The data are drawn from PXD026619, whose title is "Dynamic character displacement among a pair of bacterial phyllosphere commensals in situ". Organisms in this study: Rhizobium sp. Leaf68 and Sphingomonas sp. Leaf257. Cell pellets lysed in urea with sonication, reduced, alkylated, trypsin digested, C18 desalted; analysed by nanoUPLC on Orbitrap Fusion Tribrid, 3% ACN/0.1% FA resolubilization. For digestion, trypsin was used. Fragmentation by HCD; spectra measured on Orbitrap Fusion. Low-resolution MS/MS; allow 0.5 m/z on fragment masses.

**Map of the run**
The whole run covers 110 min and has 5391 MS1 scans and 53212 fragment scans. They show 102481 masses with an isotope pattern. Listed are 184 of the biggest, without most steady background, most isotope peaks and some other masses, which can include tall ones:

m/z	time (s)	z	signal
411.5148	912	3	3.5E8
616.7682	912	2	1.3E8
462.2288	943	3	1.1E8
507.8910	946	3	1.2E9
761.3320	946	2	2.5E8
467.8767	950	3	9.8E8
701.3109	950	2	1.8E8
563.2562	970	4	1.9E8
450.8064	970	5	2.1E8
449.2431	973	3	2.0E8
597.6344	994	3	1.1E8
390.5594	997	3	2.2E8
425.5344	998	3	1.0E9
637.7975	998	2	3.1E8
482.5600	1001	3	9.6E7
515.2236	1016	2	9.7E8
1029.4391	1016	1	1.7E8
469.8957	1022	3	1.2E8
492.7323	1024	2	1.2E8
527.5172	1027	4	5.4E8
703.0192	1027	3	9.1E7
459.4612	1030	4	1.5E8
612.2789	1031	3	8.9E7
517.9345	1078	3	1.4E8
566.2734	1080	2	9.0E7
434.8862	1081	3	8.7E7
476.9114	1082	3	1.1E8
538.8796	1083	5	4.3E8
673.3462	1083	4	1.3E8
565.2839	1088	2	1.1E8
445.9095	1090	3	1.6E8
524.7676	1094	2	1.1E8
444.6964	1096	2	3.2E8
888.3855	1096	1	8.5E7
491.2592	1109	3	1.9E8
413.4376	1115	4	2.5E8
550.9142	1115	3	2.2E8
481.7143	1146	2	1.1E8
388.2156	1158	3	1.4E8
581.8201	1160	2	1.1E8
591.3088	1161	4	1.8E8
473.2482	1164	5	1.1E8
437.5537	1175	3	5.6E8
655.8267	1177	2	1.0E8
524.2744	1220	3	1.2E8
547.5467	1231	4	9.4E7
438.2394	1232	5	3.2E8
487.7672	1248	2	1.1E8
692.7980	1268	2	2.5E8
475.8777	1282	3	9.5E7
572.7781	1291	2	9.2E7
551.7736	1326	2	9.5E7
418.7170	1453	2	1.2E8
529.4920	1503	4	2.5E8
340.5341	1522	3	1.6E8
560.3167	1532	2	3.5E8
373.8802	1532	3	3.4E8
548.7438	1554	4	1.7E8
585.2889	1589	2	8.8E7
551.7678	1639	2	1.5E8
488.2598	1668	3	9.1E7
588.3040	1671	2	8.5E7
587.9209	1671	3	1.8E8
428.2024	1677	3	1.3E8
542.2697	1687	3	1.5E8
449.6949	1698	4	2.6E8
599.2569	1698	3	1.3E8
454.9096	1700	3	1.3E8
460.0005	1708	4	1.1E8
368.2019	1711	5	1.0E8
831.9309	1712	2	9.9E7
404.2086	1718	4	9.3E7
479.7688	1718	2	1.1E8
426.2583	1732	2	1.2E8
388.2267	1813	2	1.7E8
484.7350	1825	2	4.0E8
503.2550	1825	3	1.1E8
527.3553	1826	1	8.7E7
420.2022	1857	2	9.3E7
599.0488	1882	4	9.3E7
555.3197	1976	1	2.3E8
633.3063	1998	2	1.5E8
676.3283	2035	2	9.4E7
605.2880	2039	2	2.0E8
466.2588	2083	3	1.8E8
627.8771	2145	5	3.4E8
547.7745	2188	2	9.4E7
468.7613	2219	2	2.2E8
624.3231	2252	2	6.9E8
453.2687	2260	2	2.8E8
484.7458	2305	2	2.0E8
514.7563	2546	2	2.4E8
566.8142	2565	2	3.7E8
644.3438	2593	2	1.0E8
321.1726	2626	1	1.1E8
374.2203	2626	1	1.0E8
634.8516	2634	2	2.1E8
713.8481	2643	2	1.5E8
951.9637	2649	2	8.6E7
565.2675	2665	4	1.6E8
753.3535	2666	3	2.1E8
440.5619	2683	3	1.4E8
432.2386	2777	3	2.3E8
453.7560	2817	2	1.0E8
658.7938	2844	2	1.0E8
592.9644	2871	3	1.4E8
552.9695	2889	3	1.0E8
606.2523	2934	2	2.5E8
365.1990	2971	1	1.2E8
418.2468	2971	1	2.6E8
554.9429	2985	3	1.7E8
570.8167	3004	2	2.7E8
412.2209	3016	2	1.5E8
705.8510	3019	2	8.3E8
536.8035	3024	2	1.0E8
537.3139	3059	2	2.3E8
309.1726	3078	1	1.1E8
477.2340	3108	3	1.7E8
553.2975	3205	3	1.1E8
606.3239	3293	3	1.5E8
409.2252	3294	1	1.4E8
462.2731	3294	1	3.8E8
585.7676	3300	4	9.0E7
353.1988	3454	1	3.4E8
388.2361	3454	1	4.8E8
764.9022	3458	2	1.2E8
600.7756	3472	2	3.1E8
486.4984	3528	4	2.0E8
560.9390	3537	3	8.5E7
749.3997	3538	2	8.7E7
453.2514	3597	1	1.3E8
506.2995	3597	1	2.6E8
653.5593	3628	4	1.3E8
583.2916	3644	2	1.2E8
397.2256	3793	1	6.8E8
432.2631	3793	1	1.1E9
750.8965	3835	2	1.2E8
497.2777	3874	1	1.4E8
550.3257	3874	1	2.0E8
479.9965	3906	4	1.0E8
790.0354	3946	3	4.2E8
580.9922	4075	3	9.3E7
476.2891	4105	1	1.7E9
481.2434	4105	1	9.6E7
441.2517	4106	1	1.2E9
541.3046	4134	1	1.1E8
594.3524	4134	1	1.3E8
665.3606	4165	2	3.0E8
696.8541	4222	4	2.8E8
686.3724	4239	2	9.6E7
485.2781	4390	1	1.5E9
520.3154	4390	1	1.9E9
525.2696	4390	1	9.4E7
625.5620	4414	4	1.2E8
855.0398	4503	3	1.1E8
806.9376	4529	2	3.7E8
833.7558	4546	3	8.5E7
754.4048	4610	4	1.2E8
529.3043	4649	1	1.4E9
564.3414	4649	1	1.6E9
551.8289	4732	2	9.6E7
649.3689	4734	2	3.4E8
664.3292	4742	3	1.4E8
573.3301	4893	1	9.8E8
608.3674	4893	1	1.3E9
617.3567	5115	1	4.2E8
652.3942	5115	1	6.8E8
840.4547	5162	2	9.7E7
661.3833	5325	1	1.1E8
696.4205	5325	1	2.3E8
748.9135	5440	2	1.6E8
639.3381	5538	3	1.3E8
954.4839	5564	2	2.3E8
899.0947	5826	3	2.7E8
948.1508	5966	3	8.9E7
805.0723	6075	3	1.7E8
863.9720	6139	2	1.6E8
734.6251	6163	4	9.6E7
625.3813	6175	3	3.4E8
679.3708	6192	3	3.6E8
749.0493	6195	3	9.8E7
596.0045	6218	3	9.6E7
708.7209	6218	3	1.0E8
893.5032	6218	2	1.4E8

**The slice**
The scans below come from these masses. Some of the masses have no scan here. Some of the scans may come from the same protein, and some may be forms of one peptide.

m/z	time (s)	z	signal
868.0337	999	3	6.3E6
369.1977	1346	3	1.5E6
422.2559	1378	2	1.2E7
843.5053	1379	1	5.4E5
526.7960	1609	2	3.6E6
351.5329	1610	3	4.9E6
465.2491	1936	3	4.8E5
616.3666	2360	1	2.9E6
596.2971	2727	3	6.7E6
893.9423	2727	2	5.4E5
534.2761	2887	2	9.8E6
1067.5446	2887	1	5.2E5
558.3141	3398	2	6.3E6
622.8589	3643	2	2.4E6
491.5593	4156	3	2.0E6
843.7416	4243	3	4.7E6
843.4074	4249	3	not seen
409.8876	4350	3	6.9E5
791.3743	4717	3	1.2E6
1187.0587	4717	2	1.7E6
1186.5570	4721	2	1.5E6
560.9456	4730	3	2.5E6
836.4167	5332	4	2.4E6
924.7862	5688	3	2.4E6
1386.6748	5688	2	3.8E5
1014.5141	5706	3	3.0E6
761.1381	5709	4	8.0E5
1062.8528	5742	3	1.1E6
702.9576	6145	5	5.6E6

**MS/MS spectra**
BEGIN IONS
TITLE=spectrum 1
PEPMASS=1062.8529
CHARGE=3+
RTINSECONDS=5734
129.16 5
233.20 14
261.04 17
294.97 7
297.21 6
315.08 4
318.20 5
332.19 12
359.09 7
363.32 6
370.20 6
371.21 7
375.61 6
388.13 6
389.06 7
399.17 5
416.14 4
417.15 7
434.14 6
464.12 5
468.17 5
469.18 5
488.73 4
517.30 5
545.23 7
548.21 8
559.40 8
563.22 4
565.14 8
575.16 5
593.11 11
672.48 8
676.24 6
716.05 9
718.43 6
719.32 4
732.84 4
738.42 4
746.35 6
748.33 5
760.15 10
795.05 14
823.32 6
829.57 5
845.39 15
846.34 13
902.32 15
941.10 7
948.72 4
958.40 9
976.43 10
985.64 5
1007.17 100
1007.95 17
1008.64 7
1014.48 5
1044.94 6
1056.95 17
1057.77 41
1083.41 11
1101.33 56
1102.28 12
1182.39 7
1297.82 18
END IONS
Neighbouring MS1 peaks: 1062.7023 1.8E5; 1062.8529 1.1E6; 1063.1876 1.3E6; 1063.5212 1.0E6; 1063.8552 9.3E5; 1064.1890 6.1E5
Peak labels: y3+ +PSR = 359.09, y6+ +FLV = 718.43, y7++ +D = 417.15, y10++ +GAR = 559.40, y12++ +PE = 672.48, y13++ +S = 716.05, y15++ +AS = 795.05, y16++ +T = 845.39, y17++ +L = 902.32, y19++ +PI = 1007.17, y20++ +T = 1057.77, y21++ +S = 1101.33, y24++ +TEY = 1297.82, y28+++ = 976.43, b2+ +ME = 261.04, b3+ +A = 332.19, b4+ +G = 389.06, b6+ +GF = 593.11, b8+ +TE = 823.32, b6-H2O+ = 575.16, b7-H2O+ = 676.24, a2+ = 233.20, a6+ = 565.14, y18++ or a9+ = 958.40, prec-H2O+++ = 1056.95
Matches:
* MEAGGFTEYSTPILTASSPEGARDFLVPSR | 99%
Protein: Aspartate--tRNA(Asp/Asn) ligase (aspS, A0ABU5LL13, Sphingomonas sanguinis)

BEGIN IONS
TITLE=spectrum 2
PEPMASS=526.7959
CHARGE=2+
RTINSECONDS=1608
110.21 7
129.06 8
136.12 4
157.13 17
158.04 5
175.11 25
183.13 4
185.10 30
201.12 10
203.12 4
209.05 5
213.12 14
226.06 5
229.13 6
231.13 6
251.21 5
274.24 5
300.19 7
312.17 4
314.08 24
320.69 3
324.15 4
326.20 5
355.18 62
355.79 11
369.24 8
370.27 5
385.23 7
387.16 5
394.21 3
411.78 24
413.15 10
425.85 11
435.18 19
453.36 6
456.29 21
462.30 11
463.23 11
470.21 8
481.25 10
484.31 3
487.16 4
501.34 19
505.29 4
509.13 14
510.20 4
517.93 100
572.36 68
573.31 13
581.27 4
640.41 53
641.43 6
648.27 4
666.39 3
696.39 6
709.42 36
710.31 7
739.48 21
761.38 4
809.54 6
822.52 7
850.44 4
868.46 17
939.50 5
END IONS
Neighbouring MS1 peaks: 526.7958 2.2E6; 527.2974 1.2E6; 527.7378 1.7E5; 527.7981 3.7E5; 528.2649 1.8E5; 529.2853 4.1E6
Peak labels: y1+ +R = 175.11, y2+ +V = 274.24, y3+ +I = 387.16, y4+ +N = 501.34, y4++ = 251.21, y5+ +A = 572.36, y6+ +H = 709.42, y6++ = 355.18, y7+ +L = 822.52, y7++ = 411.78, y8++ +T = 462.30, b2+ +ET = 231.13, b4+ +LH = 481.25, b6+ +AN = 666.39, y1-H2O+ = 157.13, y3-H2O+ = 369.24, y4-NH3+ = 484.31, b2-H2O+ = 213.12, b3-H2O+ = 326.20, b6-H2O+ = 648.27, b7-H2O+ = 761.38, a2+ = 203.12, a8+ = 850.44, prec-H2O++ = 517.93, immonium H = 110.21, y5+ iso1 = 573.31, y6+ iso1 = 710.31
Matches:
* ETLHANIVR | 99%
Protein: Aspartate--tRNA(Asp/Asn) ligase (aspS, A0ABU5LL13, Sphingomonas sanguinis)

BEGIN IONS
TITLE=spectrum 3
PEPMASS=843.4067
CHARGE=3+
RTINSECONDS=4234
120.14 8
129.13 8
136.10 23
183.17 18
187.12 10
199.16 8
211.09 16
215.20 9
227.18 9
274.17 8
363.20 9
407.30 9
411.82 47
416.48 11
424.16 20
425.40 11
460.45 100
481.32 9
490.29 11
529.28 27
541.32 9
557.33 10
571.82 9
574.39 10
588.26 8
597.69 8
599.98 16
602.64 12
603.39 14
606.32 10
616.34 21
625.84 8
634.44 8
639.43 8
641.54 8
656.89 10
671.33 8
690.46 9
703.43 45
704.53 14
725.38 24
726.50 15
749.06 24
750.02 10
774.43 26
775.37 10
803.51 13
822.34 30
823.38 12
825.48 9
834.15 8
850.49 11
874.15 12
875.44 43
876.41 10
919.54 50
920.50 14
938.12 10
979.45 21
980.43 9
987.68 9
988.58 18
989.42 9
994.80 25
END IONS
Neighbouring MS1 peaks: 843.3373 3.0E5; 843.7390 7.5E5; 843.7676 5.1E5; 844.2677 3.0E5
Peak labels: y5+ = 529.28, y6+ +S = 616.34, y7+ +S = 703.43, y8+ +A = 774.43, y9+ +T = 875.44, y10+ +L = 988.58, y12++ +PI = 599.98, b8+ = 850.49, b9+ +E = 979.45, b9++ = 490.29, b10++ +Y = 571.82, y13-H2O++ = 641.54, b12-H2O++ = 656.89, a1+ = 129.13, immonium F = 120.14, immonium Y = 136.10, y7+ iso1 = 704.53, y9+ iso1 = 876.41, b9+ iso1 = 980.43, y10+ iso1 = 989.42
Matches:
* RMEAGGFTEYSTPILTASSPEGAR | 99%
Protein: Aspartate--tRNA(Asp/Asn) ligase (aspS, A0ABU5LL13, Sphingomonas sanguinis)

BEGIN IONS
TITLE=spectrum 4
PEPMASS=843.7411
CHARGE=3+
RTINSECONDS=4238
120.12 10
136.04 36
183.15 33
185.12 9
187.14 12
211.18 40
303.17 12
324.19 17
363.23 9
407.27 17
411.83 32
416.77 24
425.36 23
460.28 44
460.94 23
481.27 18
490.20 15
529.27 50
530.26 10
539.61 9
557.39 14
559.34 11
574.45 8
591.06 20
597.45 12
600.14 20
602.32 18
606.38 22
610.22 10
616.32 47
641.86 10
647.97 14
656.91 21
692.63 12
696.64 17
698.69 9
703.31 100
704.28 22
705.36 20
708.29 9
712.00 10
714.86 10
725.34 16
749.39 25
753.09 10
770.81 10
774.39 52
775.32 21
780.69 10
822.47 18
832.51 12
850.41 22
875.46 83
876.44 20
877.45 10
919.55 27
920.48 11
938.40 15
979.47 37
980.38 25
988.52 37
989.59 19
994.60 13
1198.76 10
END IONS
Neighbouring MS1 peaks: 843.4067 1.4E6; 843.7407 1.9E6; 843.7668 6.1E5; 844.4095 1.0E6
Peak labels: y3+ +GAR = 303.17, y5+ +PE = 529.27, y6+ +S = 616.32, y7+ +S = 703.31, y8+ +A = 774.39, y9+ +T = 875.46, y10+ +L = 988.52, y12+ +PI = 1198.76, y12++ = 600.14, b6+ = 602.32, b7+ +F = 749.39, b8+ +T = 850.41, b9+ +E = 979.47, b9++ = 490.20, b14++ = 770.81, b12-H2O++ = 656.91, a4+ = 460.28, immonium F = 120.12, immonium Y = 136.04, y5+ iso1 = 530.26, y7+ iso1 = 704.28, y9+ iso1 = 876.44, b9+ iso1 = 980.38, y10+ iso1 = 989.59
Matches:
* RMEAGGFTEYSTPILTASSPEGAR as its M+1 isotope | 99%
Protein: Aspartate--tRNA(Asp/Asn) ligase (aspS, A0ABU5LL13, Sphingomonas sanguinis)

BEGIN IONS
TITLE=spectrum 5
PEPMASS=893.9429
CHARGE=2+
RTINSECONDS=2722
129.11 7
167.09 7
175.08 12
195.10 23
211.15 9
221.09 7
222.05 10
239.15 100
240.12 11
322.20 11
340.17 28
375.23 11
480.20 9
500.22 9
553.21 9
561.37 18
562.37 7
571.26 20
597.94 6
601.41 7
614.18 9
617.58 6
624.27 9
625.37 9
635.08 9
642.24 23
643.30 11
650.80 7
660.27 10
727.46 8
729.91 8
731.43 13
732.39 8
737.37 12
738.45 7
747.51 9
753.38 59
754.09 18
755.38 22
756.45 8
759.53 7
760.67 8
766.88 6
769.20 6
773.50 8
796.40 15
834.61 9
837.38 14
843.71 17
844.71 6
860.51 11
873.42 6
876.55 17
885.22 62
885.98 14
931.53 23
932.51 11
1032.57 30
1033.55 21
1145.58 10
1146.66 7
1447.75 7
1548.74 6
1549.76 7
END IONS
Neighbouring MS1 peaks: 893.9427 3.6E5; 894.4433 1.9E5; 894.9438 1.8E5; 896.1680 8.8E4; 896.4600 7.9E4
Peak labels: y1+ +R = 175.08, y3+ +TV = 375.23, y5+ +GE = 561.37, y6+ +V = 660.27, y7+ +A = 731.43, y8+ +E = 860.51, y9+ +A = 931.53, y10+ +T = 1032.57, y11+ +L = 1145.58, y14+ +C[+57.0215]AA = 1447.75, y15+ +T = 1548.74, y16++ +H = 843.71, b2+ +TH = 239.15, b3+ +T = 340.17, b4+ +C[+57.0215] = 500.22, b5+ +A = 571.26, b6+ +A = 642.24, b7+ +L = 755.38, y16-H2O++ = 834.61, b2-H2O+ = 221.09, b3-H2O+ = 322.20, b5-H2O+ = 553.21, b6-H2O+ = 624.27, b7-H2O+ = 737.37, a2+ = 211.15, a7+ = 727.46, prec-H2O++ = 885.22, y5+ iso1 = 562.37, b6+ iso1 = 643.30, b7-H2O+ iso1 = 738.45, b7+ iso1 = 756.45, y9+ iso1 = 932.51, y10+ iso1 = 1033.55, y11+ iso1 = 1146.66, y15+ iso1 = 1549.76
Matches:
* THTC[+57.0215]AALTAEAVGETVR | 99%
Protein: Aspartate--tRNA(Asp/Asn) ligase (aspS, A0ABU5LL13, Sphingomonas sanguinis)

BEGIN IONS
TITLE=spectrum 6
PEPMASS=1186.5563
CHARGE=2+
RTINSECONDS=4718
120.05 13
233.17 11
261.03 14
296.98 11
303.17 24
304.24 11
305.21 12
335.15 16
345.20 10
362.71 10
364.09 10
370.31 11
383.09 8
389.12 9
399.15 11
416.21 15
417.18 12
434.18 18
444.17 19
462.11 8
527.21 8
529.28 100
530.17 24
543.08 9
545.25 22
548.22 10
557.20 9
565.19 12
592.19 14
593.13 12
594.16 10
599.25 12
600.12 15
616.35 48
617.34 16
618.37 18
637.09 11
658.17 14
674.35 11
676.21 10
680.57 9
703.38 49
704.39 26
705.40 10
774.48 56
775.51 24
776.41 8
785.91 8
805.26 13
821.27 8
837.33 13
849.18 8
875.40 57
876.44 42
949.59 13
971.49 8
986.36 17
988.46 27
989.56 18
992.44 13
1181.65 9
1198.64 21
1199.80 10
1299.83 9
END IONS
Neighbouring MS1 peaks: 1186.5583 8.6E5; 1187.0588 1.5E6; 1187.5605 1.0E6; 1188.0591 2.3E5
Against scan 3, the neutral mass is about 156.10 Da lighter. Shared peaks include scan 3's y5+, y6+, y7+, y8+, y9+, y10+ and y12++.
Peak labels: y3+ +GAR = 303.17, y5+ +PE = 529.28, y6+ +S = 616.35, y7+ +S = 703.38, y8+ +A = 774.48, y9+ +T = 875.40, y10+ +L = 988.46, y12+ +PI = 1198.64, y12++ = 600.12, y13+ +T = 1299.83, y19++ = 992.44, b2+ +ME = 261.03, b4+ +AG = 389.12, b9+ = 986.36, y6-NH3+ = 599.25, y10-NH3+ = 971.49, y12-NH3+ = 1181.65, b7-H2O+ = 676.21, b8-H2O+ = 805.26, a2+ = 233.17, a6+ = 565.19, immonium F = 120.05, y5+ iso1 = 530.17, y6+ iso1 = 617.34, y7+ iso1 = 704.39, y10+ iso1 = 989.56, y12+ iso1 = 1199.80
Matches:
* MEAGGFTEYSTPILTASSPEGAR | 99%
Protein: Aspartate--tRNA(Asp/Asn) ligase (aspS, A0ABU5LL13, Sphingomonas sanguinis)

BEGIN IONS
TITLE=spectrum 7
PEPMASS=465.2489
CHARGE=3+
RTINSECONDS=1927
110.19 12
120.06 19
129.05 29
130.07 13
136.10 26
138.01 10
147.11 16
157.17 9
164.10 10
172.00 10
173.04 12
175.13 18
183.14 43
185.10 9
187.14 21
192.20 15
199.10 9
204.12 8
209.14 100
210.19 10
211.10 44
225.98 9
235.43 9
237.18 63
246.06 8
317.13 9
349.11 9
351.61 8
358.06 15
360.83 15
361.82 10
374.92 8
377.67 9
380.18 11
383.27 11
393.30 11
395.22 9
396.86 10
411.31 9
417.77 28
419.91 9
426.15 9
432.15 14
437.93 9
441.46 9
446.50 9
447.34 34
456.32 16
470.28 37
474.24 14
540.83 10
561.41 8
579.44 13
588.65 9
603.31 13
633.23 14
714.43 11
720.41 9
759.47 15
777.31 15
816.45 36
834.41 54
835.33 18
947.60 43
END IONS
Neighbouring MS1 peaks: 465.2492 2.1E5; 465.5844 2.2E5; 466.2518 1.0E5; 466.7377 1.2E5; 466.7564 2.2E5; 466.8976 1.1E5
Peak labels: y1+ +R = 175.13, y2+ +A = 246.06, y3+ +H = 383.27, y3++ = 192.20, y4+ +S = 470.28, y5+ +Y = 633.23, y6+ +S = 720.41, y6++ = 360.83, y7+ +G = 777.31, y8+ +G = 834.41, y8++ = 417.77, y9+ +I = 947.60, y9++ = 474.24, y11++ +PL = 579.44, b2+ +HV = 237.18, b4+ +PL = 447.34, y1-H2O+ = 157.17, a2+ = 209.14, immonium Y = 136.10, y8+ iso1 = 835.33
Matches:
* HVPLIGGSYSHAR | 99%
Protein: Tryptophan 2-monooxygenase (NS258_14605, A0A147J5L7, Sphingomonas sanguinis)

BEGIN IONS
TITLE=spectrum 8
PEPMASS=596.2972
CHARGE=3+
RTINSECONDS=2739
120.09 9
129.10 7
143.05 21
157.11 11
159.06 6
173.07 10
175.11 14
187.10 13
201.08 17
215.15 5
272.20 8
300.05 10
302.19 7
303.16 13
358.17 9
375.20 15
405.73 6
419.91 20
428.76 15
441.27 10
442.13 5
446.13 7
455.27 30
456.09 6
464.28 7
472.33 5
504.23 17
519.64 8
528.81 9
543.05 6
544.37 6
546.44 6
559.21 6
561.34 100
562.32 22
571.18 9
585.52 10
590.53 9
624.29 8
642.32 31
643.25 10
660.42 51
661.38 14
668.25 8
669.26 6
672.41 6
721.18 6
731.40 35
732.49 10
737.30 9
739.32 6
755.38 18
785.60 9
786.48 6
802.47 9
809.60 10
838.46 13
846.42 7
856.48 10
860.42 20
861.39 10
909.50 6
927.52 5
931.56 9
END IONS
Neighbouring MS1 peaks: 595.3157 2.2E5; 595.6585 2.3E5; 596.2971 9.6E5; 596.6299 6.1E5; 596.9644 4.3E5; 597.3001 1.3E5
Same neutral mass as scan 5, in a different charge state and at about the same time. The peaks in common include scan 5's b7+, y1+, y3+, y5+, y6+, y7+, y8+ and y9+.
Peak labels: y1+ +R = 175.11, y3+ +TV = 375.20, y4+ +E = 504.23, y5+ +G = 561.34, y6+ +V = 660.42, y7+ +A = 731.40, y8+ +E = 860.42, y9+ +A = 931.56, b2++ +TH = 120.09, b5+ +TC[+57.0215]A = 571.18, b7+ +AL = 755.38, b8+ +T = 856.48, b8++ = 428.76, b9+ +A = 927.52, b9++ = 464.28, b10++ +E = 528.81, y1-H2O+ = 157.11, y5-NH3+ = 544.37, b6-H2O+ = 624.29, b7-H2O+ = 737.30, b8-H2O++ = 419.91, b9-H2O+ = 909.50, b9-H2O++ = 455.27, b6+ or b13++ = 642.32, prec-H2O+++ = 590.53, y5+ iso1 = 562.32, y6+ iso1 = 661.38, y7+ iso1 = 732.49, y8+ iso1 = 861.39
Matches:
* THTC[+57.0215]AALTAEAVGETVR | 99%
Protein: Aspartate--tRNA(Asp/Asn) ligase (aspS, A0ABU5LL13, Sphingomonas sanguinis)

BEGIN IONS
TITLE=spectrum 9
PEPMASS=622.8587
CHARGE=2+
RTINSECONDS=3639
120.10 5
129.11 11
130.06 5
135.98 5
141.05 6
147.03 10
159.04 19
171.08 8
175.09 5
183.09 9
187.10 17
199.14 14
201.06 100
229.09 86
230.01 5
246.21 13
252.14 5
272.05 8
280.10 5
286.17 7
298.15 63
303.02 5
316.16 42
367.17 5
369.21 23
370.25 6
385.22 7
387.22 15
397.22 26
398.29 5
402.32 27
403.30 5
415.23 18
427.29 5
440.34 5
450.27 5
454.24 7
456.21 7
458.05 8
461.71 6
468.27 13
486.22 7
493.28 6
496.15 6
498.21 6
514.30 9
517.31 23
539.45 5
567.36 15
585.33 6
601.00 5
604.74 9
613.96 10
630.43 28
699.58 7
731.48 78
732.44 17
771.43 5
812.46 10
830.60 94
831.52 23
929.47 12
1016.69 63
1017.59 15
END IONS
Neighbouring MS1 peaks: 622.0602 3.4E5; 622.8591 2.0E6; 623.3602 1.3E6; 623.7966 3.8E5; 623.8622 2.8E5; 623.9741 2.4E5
Peak labels: y1+ +K = 147.03, y2+ +V = 246.21, y4+ +GV = 402.32, y5+ +D = 517.31, y6+ +I = 630.43, y7+ +T = 731.48, y8+ +V = 830.60, y9+ +V = 929.47, y10+ +S = 1016.69, b2+ +VE = 229.09, b3+ +S = 316.16, b4+ +V = 415.23, b5+ +V = 514.30, y1-H2O+ = 129.11, y4-NH3+ = 385.22, y8-H2O+ = 812.46, b3-H2O+ = 298.15, b4-H2O+ = 397.22, a2+ = 201.06, a4+ = 387.22, a5+ = 486.22, prec-H2O++ = 613.96, b4-H2O+ iso1 = 398.29, y4+ iso1 = 403.30, y7+ iso1 = 732.44, y8+ iso1 = 831.52, y10+ iso1 = 1017.59
Matches:
* VESVVTIDGVVK | 99%
Protein: Aspartate--tRNA(Asp/Asn) ligase (aspS, A0ABU5LL13, Sphingomonas sanguinis)

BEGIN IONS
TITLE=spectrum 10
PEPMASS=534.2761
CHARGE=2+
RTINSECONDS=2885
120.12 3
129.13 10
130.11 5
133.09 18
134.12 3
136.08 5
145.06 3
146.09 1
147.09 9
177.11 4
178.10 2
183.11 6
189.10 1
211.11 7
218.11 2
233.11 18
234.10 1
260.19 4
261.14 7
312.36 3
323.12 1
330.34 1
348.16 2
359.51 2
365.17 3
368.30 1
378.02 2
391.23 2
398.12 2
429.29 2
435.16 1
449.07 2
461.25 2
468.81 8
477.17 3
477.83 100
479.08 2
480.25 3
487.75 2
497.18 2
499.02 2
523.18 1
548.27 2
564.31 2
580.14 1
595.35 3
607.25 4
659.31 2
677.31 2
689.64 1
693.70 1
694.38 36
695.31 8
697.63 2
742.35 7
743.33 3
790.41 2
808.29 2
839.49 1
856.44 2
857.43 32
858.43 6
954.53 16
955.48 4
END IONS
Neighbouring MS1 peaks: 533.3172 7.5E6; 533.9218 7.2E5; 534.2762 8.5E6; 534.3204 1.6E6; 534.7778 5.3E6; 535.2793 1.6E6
Peak labels: y1+ +K = 147.09, y2+ +L = 260.19, y5+ +ESM = 607.25, y6+ +S = 694.38, y7+ +Y = 857.43, y8+ +P = 954.53, y8++ = 477.83, b2+ +IP = 211.11, b7+ = 808.29, y1-H2O+ = 129.13, a2+ = 183.11, immonium Y = 136.08, y6+ iso1 = 695.31, y7+ iso1 = 858.43, y8+ iso1 = 955.48
Matches:
* IPYSESMLK | 99%
Protein: Aspartate--tRNA(Asp/Asn) ligase (aspS, A0ABU5LL13, Sphingomonas sanguinis)

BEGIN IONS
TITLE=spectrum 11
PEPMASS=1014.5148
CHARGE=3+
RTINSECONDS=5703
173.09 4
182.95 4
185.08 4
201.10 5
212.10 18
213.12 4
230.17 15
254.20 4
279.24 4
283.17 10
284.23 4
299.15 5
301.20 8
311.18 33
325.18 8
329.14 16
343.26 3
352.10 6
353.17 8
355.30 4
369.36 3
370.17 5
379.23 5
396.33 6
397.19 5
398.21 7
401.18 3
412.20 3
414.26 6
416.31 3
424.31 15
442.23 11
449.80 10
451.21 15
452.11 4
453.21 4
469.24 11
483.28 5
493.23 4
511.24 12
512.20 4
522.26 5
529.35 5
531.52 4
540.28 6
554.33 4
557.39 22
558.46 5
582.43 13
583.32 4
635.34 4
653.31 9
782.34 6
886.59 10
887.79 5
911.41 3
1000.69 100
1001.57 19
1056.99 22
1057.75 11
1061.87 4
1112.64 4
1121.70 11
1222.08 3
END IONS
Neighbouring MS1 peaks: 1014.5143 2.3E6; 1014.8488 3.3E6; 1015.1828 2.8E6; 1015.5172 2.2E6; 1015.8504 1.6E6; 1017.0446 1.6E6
Peak labels: y4+ = 557.39, y4++ = 279.24, y7++ +PED = 449.80, y15++ = 886.59, y17++ +PM = 1000.69, y18++ +L = 1056.99, b3+ +GAT = 230.17, b4+ +V = 329.14, b5+ +L = 442.23, b6+ +S = 529.35, b3-H2O+ = 212.10, b4-H2O+ = 311.18, b5-H2O+ = 424.31, b6-H2O+ = 511.24, b7-H2O+ = 582.43, b8-H2O+ = 653.31, b9-H2O+ = 782.34, b10-H2O+ = 911.41, b6-H2O+ iso1 = 512.20, y4+ iso1 = 558.46, b7-H2O+ iso1 = 583.32
Matches:
* GATVLSAAEELPMPVAGEQEYPEDIRLR | 90%
Protein: Aspartate--tRNA(Asp/Asn) ligase (aspS, A0ABU5LL13, Sphingomonas sanguinis)

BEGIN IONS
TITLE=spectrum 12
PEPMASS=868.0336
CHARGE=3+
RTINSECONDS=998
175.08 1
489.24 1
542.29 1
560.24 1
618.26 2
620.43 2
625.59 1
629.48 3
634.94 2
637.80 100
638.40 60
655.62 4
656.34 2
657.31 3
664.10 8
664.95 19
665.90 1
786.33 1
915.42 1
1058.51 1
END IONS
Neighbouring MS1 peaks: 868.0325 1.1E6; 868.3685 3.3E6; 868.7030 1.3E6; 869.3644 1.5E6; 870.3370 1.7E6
Peak labels: none
Matches: unidentified

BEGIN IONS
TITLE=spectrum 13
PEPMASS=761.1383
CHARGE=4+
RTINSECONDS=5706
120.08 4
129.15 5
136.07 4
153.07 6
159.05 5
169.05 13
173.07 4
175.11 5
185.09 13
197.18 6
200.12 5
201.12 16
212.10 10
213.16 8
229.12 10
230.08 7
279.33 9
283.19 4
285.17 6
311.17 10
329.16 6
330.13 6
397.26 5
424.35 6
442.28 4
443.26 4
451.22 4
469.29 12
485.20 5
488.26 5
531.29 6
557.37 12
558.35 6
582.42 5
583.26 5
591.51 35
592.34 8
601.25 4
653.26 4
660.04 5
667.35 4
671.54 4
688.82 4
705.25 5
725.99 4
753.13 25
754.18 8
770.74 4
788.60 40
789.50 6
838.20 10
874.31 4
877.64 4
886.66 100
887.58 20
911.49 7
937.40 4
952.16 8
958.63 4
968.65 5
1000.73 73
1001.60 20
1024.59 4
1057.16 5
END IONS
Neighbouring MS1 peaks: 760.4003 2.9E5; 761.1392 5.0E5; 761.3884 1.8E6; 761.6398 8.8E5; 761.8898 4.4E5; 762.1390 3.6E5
Same neutral mass as scan 11, at another charge and at about the same time. The peaks in common include that scan's b4+, b5+, y4+, y4++, y15++, y17++ and y18++.
Peak labels: y1+ +R = 175.11, y4+ +IRL = 557.37, y4++ = 279.33, y12++ = 753.13, y13++ +A = 788.60, y14++ +V = 838.20, y15++ +P = 886.66, y15+++ = 591.51, y16++ +M = 952.16, y17++ +P = 1000.73, y18++ +L = 1057.16, b2+ +GA = 129.15, b4+ +TV = 329.16, b5+ +L = 442.28, b8+ +SAA = 671.54, b3-H2O+ = 212.10, b4-H2O+ = 311.17, b10-H2O+ = 911.49, b11-H2O+ = 1024.59, immonium Y = 136.07, y4+ iso1 = 558.35
Matches:
* GATVLSAAEELPMPVAGEQEYPEDIRLR | 99%
Protein: Aspartate--tRNA(Asp/Asn) ligase (aspS, A0ABU5LL13, Sphingomonas sanguinis)

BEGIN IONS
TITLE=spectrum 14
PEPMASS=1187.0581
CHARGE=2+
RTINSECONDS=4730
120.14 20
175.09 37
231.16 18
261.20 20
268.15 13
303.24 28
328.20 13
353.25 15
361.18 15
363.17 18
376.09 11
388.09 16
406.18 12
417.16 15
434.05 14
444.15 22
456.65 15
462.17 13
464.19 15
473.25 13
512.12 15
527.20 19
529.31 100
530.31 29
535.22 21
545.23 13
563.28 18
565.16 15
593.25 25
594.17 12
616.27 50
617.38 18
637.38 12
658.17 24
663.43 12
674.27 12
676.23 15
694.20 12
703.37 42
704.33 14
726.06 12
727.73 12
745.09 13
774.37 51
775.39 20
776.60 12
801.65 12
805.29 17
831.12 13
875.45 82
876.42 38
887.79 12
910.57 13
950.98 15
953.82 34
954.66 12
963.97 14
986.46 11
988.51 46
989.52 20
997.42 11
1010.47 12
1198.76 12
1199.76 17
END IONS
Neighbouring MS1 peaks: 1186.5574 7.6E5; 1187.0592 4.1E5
Peak labels: y1+ +R = 175.09, y3+ +GA = 303.24, y5+ +PE = 529.31, y6+ +S = 616.27, y7+ +S = 703.37, y8+ +A = 774.37, y9+ +T = 875.45, y10+ +L = 988.51, y12+ +PI = 1198.76, y18++ = 963.97, b2+ +ME = 261.20, b6+ = 593.25, b9+ +TEY = 986.46, b7-H2O+ = 676.23, b8-H2O+ = 805.29, a4+ = 361.18, a6+ = 565.16, b7+ or y14++ = 694.20, immonium F = 120.14, y5+ iso1 = 530.31, b6+ iso1 = 594.17, y6+ iso1 = 617.38, y7+ iso1 = 704.33, y8+ iso1 = 775.39, y9+ iso1 = 876.42, y10+ iso1 = 989.52
Matches:
* MEAGGFTEYSTPILTASSPEGAR as its M+1 isotope | 99%
Protein: Aspartate--tRNA(Asp/Asn) ligase (aspS, A0ABU5LL13, Sphingomonas sanguinis)

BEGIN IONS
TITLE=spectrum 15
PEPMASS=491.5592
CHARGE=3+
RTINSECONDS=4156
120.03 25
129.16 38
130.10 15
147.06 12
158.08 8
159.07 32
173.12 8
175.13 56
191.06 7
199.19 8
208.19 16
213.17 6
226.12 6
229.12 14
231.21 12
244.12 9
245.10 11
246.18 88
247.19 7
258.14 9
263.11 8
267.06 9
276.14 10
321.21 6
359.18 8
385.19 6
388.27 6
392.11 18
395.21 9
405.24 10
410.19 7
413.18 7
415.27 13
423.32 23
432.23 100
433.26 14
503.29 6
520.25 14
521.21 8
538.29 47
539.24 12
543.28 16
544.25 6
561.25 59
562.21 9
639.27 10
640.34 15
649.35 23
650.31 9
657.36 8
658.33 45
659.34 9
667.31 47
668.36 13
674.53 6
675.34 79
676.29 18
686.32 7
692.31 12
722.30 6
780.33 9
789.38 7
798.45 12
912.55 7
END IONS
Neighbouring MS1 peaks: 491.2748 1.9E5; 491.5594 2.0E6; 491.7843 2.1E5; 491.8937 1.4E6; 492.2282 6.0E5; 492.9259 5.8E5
Peak labels: y1+ +R = 175.13, y2+ +A = 246.18, y3+ +W = 432.23, y4+ +E = 561.25, y5+ +N = 675.34, b2+ +KF = 276.14, b3+ +F = 423.32, b4+ +D = 538.29, b5+ +E = 667.31, b6+ +M = 798.45, b7+ +N = 912.55, y1-NH3+ = 158.08, y2-NH3+ = 229.12, y3-NH3+ = 415.27, y4-H2O+ = 543.28, y5-H2O+ = 657.36, y6-NH3+ = 789.38, b2-H2O+ = 258.14, b3-H2O+ = 405.24, b4-H2O+ = 520.25, b5-H2O+ = 649.35, b6-H2O+ = 780.33, immonium F = 120.03, immonium W = 159.07, y3+ iso1 = 433.26, b4+ iso1 = 539.24, y4+ iso1 = 562.21, b5-H2O+ iso1 = 650.31, b5+ iso1 = 668.36, y5+ iso1 = 676.29
Matches:
* KFFDEMNEWAR | 99%
Protein: Aspartate--tRNA(Asp/Asn) ligase (aspS, A0ABU5LL13, Sphingomonas sanguinis)

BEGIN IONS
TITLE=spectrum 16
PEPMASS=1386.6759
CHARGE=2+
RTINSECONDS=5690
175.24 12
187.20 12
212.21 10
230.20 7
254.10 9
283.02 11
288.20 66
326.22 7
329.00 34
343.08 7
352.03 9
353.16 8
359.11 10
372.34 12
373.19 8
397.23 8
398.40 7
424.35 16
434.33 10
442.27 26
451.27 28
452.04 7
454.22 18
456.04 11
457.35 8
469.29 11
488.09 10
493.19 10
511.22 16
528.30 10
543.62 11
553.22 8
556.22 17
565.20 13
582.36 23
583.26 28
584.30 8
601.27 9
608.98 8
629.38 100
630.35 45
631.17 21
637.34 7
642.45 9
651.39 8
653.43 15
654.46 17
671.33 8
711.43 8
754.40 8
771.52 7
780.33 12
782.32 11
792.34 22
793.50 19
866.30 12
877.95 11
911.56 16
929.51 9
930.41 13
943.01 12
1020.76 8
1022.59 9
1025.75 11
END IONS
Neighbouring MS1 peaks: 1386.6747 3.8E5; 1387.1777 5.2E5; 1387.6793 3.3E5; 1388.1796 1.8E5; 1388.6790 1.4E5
Against scan 11, the neutral mass is about 269.19 Da lighter. Recurring here: scan 11's b3+, b4+ and b5+. Moved by the same mass: scan 11's y4+ to 288.20 (y2+ here).
Peak labels: y1+ +R = 175.24, y2+ +I = 288.20, y5+ +PED = 629.38, y6+ +Y = 792.34, b3+ +GAT = 230.20, b4+ +V = 329.00, b5+ +L = 442.27, b8+ +SAA = 671.33, b10+ +EE = 929.51, b3-H2O+ = 212.21, b5-H2O+ = 424.35, b6-H2O+ = 511.22, b7-H2O+ = 582.36, b8-H2O+ = 653.43, b9-H2O+ = 782.32, b10-H2O+ = 911.56, y5+ iso1 = 630.35
Matches:
* GATVLSAAEELPMPVAGEQEYPEDIR | 90%
Protein: Aspartate--tRNA(Asp/Asn) ligase (aspS, A0ABU5LL13, Sphingomonas sanguinis)

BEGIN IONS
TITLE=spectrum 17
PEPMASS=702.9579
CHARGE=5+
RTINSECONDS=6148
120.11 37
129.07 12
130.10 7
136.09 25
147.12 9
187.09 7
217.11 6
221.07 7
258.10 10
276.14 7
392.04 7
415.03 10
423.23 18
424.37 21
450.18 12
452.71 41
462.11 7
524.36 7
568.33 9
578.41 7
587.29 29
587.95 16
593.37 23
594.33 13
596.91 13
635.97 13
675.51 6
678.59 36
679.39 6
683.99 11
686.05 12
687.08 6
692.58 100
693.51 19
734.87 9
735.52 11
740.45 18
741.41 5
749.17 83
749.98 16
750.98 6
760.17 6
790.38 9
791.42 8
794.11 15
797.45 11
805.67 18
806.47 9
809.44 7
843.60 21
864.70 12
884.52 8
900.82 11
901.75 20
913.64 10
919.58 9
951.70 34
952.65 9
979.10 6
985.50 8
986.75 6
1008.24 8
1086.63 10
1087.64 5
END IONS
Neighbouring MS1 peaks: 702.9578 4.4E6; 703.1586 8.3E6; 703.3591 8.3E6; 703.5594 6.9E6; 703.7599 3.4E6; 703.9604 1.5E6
Peak labels: y1+ +K = 147.12, y2+ +E = 276.14, y3+ +F = 423.23, y5+ +GL = 593.37, y6+ +F = 740.45, y7+ +G = 797.45, y8+ +S = 884.52, y9+ +T = 985.50, y10+ +T = 1086.63, y12++ +HF = 686.05, y14++ +SE = 794.11, y15++ +V = 843.60, y16++ +D = 900.82, y17++ +T = 951.70, y18++ +I = 1008.24, b2+ +YG = 221.07, b4+ +ND = 450.18, b5+ +K = 578.41, b6+ +P = 675.51, b7+ +D = 790.38, b8++ +L = 452.71, b10++ +RN = 587.29, b11++ +P = 635.97, b12++ +L = 692.58, b13++ +I = 749.17, b14++ +I = 805.67, b16++ +TD = 913.64, y1-H2O+ = 129.07, y2-H2O+ = 258.10, immonium F = 120.11, immonium Y = 136.09, y6+ iso1 = 741.41, y10+ iso1 = 1087.64
Matches:
* YGNDKPDLRNPLIITDVSEHFTTSGFGLFEK | 99%
Protein: Aspartate--tRNA(Asp/Asn) ligase (aspS, A0ABU5LL13, Sphingomonas sanguinis)

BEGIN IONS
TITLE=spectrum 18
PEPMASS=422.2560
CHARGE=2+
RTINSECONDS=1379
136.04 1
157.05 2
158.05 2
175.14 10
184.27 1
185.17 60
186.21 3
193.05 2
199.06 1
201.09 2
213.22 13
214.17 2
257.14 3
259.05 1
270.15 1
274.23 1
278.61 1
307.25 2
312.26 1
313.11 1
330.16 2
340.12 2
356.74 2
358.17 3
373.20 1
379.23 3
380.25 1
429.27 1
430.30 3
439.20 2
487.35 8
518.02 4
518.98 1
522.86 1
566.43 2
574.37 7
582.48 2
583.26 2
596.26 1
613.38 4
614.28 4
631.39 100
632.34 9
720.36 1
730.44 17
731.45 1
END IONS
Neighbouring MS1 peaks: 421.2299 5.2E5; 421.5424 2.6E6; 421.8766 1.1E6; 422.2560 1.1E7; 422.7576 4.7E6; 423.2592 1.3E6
Peak labels: y1+ +R = 175.14, y4+ +GVV = 430.30, y5+ +G = 487.35, y6+ +S = 574.37, y7+ +G = 631.39, y8+ +V = 730.44, b2+ +IV = 213.22, y2-NH3+ = 257.14, y7-H2O+ = 613.38, y8-H2O++ = 356.74, a2+ = 185.17, y7+ iso1 = 632.34, y8+ iso1 = 731.45
Matches:
* IVGSGGVVR | 99%
Protein: Aspartate--tRNA(Asp/Asn) ligase (aspS, A0ABU5LL13, Sphingomonas sanguinis)

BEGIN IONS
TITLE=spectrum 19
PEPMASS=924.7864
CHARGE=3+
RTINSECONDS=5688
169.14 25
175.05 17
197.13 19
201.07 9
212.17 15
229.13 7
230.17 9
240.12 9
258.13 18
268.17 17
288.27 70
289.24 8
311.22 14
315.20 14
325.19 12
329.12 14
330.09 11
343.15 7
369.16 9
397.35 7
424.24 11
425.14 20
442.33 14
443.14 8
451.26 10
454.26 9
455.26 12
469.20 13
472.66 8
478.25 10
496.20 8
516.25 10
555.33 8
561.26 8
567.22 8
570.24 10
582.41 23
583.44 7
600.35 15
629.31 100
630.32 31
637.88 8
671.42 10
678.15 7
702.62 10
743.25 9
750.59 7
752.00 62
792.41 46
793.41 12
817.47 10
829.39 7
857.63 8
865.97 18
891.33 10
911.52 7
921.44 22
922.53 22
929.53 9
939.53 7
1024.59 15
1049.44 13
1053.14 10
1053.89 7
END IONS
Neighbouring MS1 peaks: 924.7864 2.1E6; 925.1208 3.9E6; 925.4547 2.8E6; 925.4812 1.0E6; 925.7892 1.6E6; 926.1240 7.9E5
The same neutral mass as scan 16, in a different charge state and at about the same time. Shared peaks include scan 16's b4+, b5+, b8+, b10+, y1+, y2+, y5+ and y6+.
Peak labels: y1+ +R = 175.05, y2+ +I = 288.27, y5+ +PED = 629.31, y5++ = 315.20, y6+ +Y = 792.41, y7+ +E = 921.44, y8+ +Q = 1049.44, y13++ = 752.00, y14++ +M = 817.47, y15++ +P = 865.97, b3+ +GAT = 230.17, b4+ +V = 329.12, b5+ +L = 442.33, b7+ +SA = 600.35, b8+ +A = 671.42, b10+ +EE = 929.53, b3-H2O+ = 212.17, b4-H2O+ = 311.22, b5-H2O+ = 424.24, b7-H2O+ = 582.41, b10-H2O+ = 911.52, b11-H2O+ = 1024.59, b7-H2O+ iso1 = 583.44, y5+ iso1 = 630.32, y6+ iso1 = 793.41
Matches:
* GATVLSAAEELPMPVAGEQEYPEDIR | 99%
Protein: Aspartate--tRNA(Asp/Asn) ligase (aspS, A0ABU5LL13, Sphingomonas sanguinis)

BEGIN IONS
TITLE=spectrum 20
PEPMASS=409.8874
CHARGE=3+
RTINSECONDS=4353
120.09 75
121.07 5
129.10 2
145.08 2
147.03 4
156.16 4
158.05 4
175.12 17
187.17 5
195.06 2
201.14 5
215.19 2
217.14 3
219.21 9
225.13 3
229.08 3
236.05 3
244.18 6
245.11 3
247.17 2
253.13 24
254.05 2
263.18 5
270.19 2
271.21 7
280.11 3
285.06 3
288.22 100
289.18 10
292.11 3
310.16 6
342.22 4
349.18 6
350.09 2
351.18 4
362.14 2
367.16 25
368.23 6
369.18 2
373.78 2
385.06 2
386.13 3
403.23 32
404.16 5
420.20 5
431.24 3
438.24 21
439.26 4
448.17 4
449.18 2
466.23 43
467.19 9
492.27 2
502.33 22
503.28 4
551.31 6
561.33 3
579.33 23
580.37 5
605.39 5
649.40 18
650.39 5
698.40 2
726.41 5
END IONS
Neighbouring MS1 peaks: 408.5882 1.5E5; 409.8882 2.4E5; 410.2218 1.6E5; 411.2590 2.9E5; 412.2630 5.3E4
Peak labels: y1+ +R = 175.12, y2+ +L = 288.22, y3+ +D = 403.23, y4+ +V = 502.33, y5+ +F = 649.40, y7++ +VL = 431.24, b2+ +DH = 253.13, b3+ +G = 310.16, b4+ +G = 367.16, b5+ +V = 466.23, b6+ +L = 579.33, b7+ +F = 726.41, y2-H2O+ = 270.19, y2-NH3+ = 271.21, b3-H2O+ = 292.11, b4-H2O+ = 349.18, a5+ = 438.24, immonium F = 120.09, b4+ iso1 = 368.23, y3+ iso1 = 404.16, b5+ iso1 = 467.19, y4+ iso1 = 503.28, b6+ iso1 = 580.37, y5+ iso1 = 650.39
Matches:
* DHGGVLFVDLR | 99%
Protein: Aspartate--tRNA(Asp/Asn) ligase (aspS, A0ABU5LL13, Sphingomonas sanguinis)

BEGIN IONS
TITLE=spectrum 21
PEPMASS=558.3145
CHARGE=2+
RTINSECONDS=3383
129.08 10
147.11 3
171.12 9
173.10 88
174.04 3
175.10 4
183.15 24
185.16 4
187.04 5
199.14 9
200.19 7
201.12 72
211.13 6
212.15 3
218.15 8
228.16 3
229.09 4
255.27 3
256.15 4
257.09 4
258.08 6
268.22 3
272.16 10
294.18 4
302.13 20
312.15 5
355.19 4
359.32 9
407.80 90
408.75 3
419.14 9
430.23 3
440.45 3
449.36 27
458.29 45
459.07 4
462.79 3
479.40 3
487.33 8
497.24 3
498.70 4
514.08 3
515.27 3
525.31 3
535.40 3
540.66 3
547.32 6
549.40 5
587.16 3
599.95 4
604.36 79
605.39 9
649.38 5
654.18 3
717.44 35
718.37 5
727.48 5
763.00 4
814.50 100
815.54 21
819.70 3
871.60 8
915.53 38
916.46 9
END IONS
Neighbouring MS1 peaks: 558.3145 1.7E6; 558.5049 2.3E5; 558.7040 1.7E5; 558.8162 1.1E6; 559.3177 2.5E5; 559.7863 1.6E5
Peak labels: y1+ +R = 175.10, y2+ +P = 272.16, y3+ +F = 419.14, y4+ +Q = 547.32, y5+ +G = 604.36, y6+ +I = 717.44, y6++ = 359.32, y7+ +P = 814.50, y7++ = 407.80, y8+ +T = 915.53, y8++ = 458.29, b2+ +TV = 201.12, b3+ +T = 302.13, y8-H2O++ = 449.36, b2-H2O+ = 183.15, a2+ = 173.10, y5+ iso1 = 605.39, y6+ iso1 = 718.37, y7+ iso1 = 815.54, y8+ iso1 = 916.46
Matches:
* TVTPIGQFPR | 99%
Protein: Aspartate--tRNA(Asp/Asn) ligase (aspS, A0ABU5LL13, Sphingomonas sanguinis)

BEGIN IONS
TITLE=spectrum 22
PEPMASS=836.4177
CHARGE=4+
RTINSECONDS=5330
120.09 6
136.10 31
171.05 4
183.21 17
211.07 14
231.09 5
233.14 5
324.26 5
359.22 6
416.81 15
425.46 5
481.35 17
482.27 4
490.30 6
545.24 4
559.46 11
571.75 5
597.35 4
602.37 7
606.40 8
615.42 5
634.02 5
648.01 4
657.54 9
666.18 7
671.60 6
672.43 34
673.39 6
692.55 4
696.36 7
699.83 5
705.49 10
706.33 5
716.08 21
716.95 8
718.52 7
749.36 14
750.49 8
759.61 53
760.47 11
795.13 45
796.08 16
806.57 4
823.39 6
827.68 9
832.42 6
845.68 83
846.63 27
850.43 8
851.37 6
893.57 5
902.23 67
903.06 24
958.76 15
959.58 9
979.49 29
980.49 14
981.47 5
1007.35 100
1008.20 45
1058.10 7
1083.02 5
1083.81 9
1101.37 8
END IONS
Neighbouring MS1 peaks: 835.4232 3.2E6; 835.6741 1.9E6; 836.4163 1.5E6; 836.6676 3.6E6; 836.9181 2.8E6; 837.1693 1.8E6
Relative to scan 1, the neutral mass is about 156.10 Da heavier. Recurring here: that scan's y10++, y12++, y13++, y15++, y16++, y17++, y19++ and y21++. Shifted by that mass: scan 1's b4+ to 545.24 (b5+ here), b6+ to 749.36 (b7+ here), b8+ to 979.49 (b9+ here).
Peak labels: y3+ +PSR = 359.22, y6+ +FLV = 718.52, y10++ = 559.46, y12++ +PE = 672.43, y13++ +S = 716.08, y14++ +S = 759.61, y15++ +A = 795.13, y16++ +T = 845.68, y17++ +L = 902.23, y18++ +I = 958.76, y19++ +P = 1007.35, y21++ +ST = 1101.37, b5+ = 545.24, b6+ +G = 602.37, b7+ +F = 749.36, b8+ +T = 850.43, b9+ +E = 979.49, b9++ = 490.30, b10++ +Y = 571.75, b15++ = 827.68, y20+++ or b13-H2O++ = 705.49, immonium F = 120.09, immonium Y = 136.10, b7+ iso1 = 750.49, b9+ iso1 = 980.49
Matches:
* RMEAGGFTEYSTPILTASSPEGARDFLVPSR | 99%
Protein: Aspartate--tRNA(Asp/Asn) ligase (aspS, A0ABU5LL13, Sphingomonas sanguinis)

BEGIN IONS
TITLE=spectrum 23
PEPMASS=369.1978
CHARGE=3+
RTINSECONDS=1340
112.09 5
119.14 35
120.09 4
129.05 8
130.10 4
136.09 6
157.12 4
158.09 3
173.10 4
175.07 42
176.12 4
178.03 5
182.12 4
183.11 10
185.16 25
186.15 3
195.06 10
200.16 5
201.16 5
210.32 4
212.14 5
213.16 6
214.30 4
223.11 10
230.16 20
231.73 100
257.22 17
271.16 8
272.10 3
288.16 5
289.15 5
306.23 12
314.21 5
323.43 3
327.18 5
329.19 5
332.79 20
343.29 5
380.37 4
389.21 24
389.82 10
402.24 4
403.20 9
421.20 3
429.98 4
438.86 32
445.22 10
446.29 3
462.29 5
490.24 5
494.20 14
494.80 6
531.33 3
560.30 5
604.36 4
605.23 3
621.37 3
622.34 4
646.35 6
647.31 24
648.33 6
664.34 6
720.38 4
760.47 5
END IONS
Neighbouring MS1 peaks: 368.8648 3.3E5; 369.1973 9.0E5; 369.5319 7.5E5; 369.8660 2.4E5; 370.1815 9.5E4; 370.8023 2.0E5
Peak labels: y1+ +R = 175.07, y3+ +MR = 462.29, y3++ = 231.73, y5+ +SD = 664.34, y5++ = 332.79, y6++ +I = 389.21, y7++ +V = 438.86, b2+ +TQ = 230.16, b3+ +V = 329.19, y3-NH3+ = 445.22, y5-NH3+ = 647.31, b2-H2O+ = 212.14, y3-NH3+ iso1 = 446.29, y5-NH3+ iso1 = 648.33
Matches:
* TQVISDMRR | 99%
Protein: a variant or close relative of Aspartate--tRNA(Asp/Asn) ligase (aspS, A0ABU5LL13, Sphingomonas sanguinis)

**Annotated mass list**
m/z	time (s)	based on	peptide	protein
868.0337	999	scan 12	unassigned	-
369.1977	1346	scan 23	TQVISDMRR	a variant or close relative of aspS
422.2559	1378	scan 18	IVGSGGVVR	aspS
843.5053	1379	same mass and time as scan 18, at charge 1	IVGSGGVVR	aspS
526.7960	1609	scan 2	ETLHANIVR	aspS
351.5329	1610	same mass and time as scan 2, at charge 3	ETLHANIVR	aspS
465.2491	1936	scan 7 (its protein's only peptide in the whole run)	HVPLIGGSYSHAR	Tryptophan 2-monooxygenase (A0A147J5L7) (rests on one peptide)
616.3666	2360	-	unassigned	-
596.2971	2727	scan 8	THTC[+57.0215]AALTAEAVGETVR	aspS
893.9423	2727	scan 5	THTC[+57.0215]AALTAEAVGETVR	aspS
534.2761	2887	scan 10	IPYSESMLK	aspS
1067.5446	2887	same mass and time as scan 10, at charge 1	IPYSESMLK	aspS
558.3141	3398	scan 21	TVTPIGQFPR	aspS
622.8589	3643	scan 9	VESVVTIDGVVK	aspS
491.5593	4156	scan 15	KFFDEMNEWAR	aspS
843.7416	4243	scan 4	RMEAGGFTEYSTPILTASSPEGAR as its M+1 isotope	aspS
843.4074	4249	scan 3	RMEAGGFTEYSTPILTASSPEGAR	aspS
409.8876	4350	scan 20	DHGGVLFVDLR	aspS
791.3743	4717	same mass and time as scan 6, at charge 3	MEAGGFTEYSTPILTASSPEGAR	aspS
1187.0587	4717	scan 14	MEAGGFTEYSTPILTASSPEGAR as its M+1 isotope	aspS
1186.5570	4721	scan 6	MEAGGFTEYSTPILTASSPEGAR	aspS
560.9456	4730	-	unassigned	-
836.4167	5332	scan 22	RMEAGGFTEYSTPILTASSPEGARDFLVPSR	aspS
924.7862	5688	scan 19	GATVLSAAEELPMPVAGEQEYPEDIR	aspS
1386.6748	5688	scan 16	GATVLSAAEELPMPVAGEQEYPEDIR	aspS
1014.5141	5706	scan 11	GATVLSAAEELPMPVAGEQEYPEDIRLR	aspS
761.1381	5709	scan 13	GATVLSAAEELPMPVAGEQEYPEDIRLR	aspS
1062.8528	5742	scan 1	MEAGGFTEYSTPILTASSPEGARDFLVPSR	aspS
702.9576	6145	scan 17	YGNDKPDLRNPLIITDVSEHFTTSGFGLFEK	aspS

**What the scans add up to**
- Scans 1, 2, 3, 4, 5, 6, 8, 9, 10, 11, 13, 14, 15, 16, 17, 18, 19, 20, 21, 22 and 23: 16 peptides of Aspartate--tRNA(Asp/Asn) ligase (aspS, A0ABU5LL13, Sphingomonas sanguinis) or of its close relatives.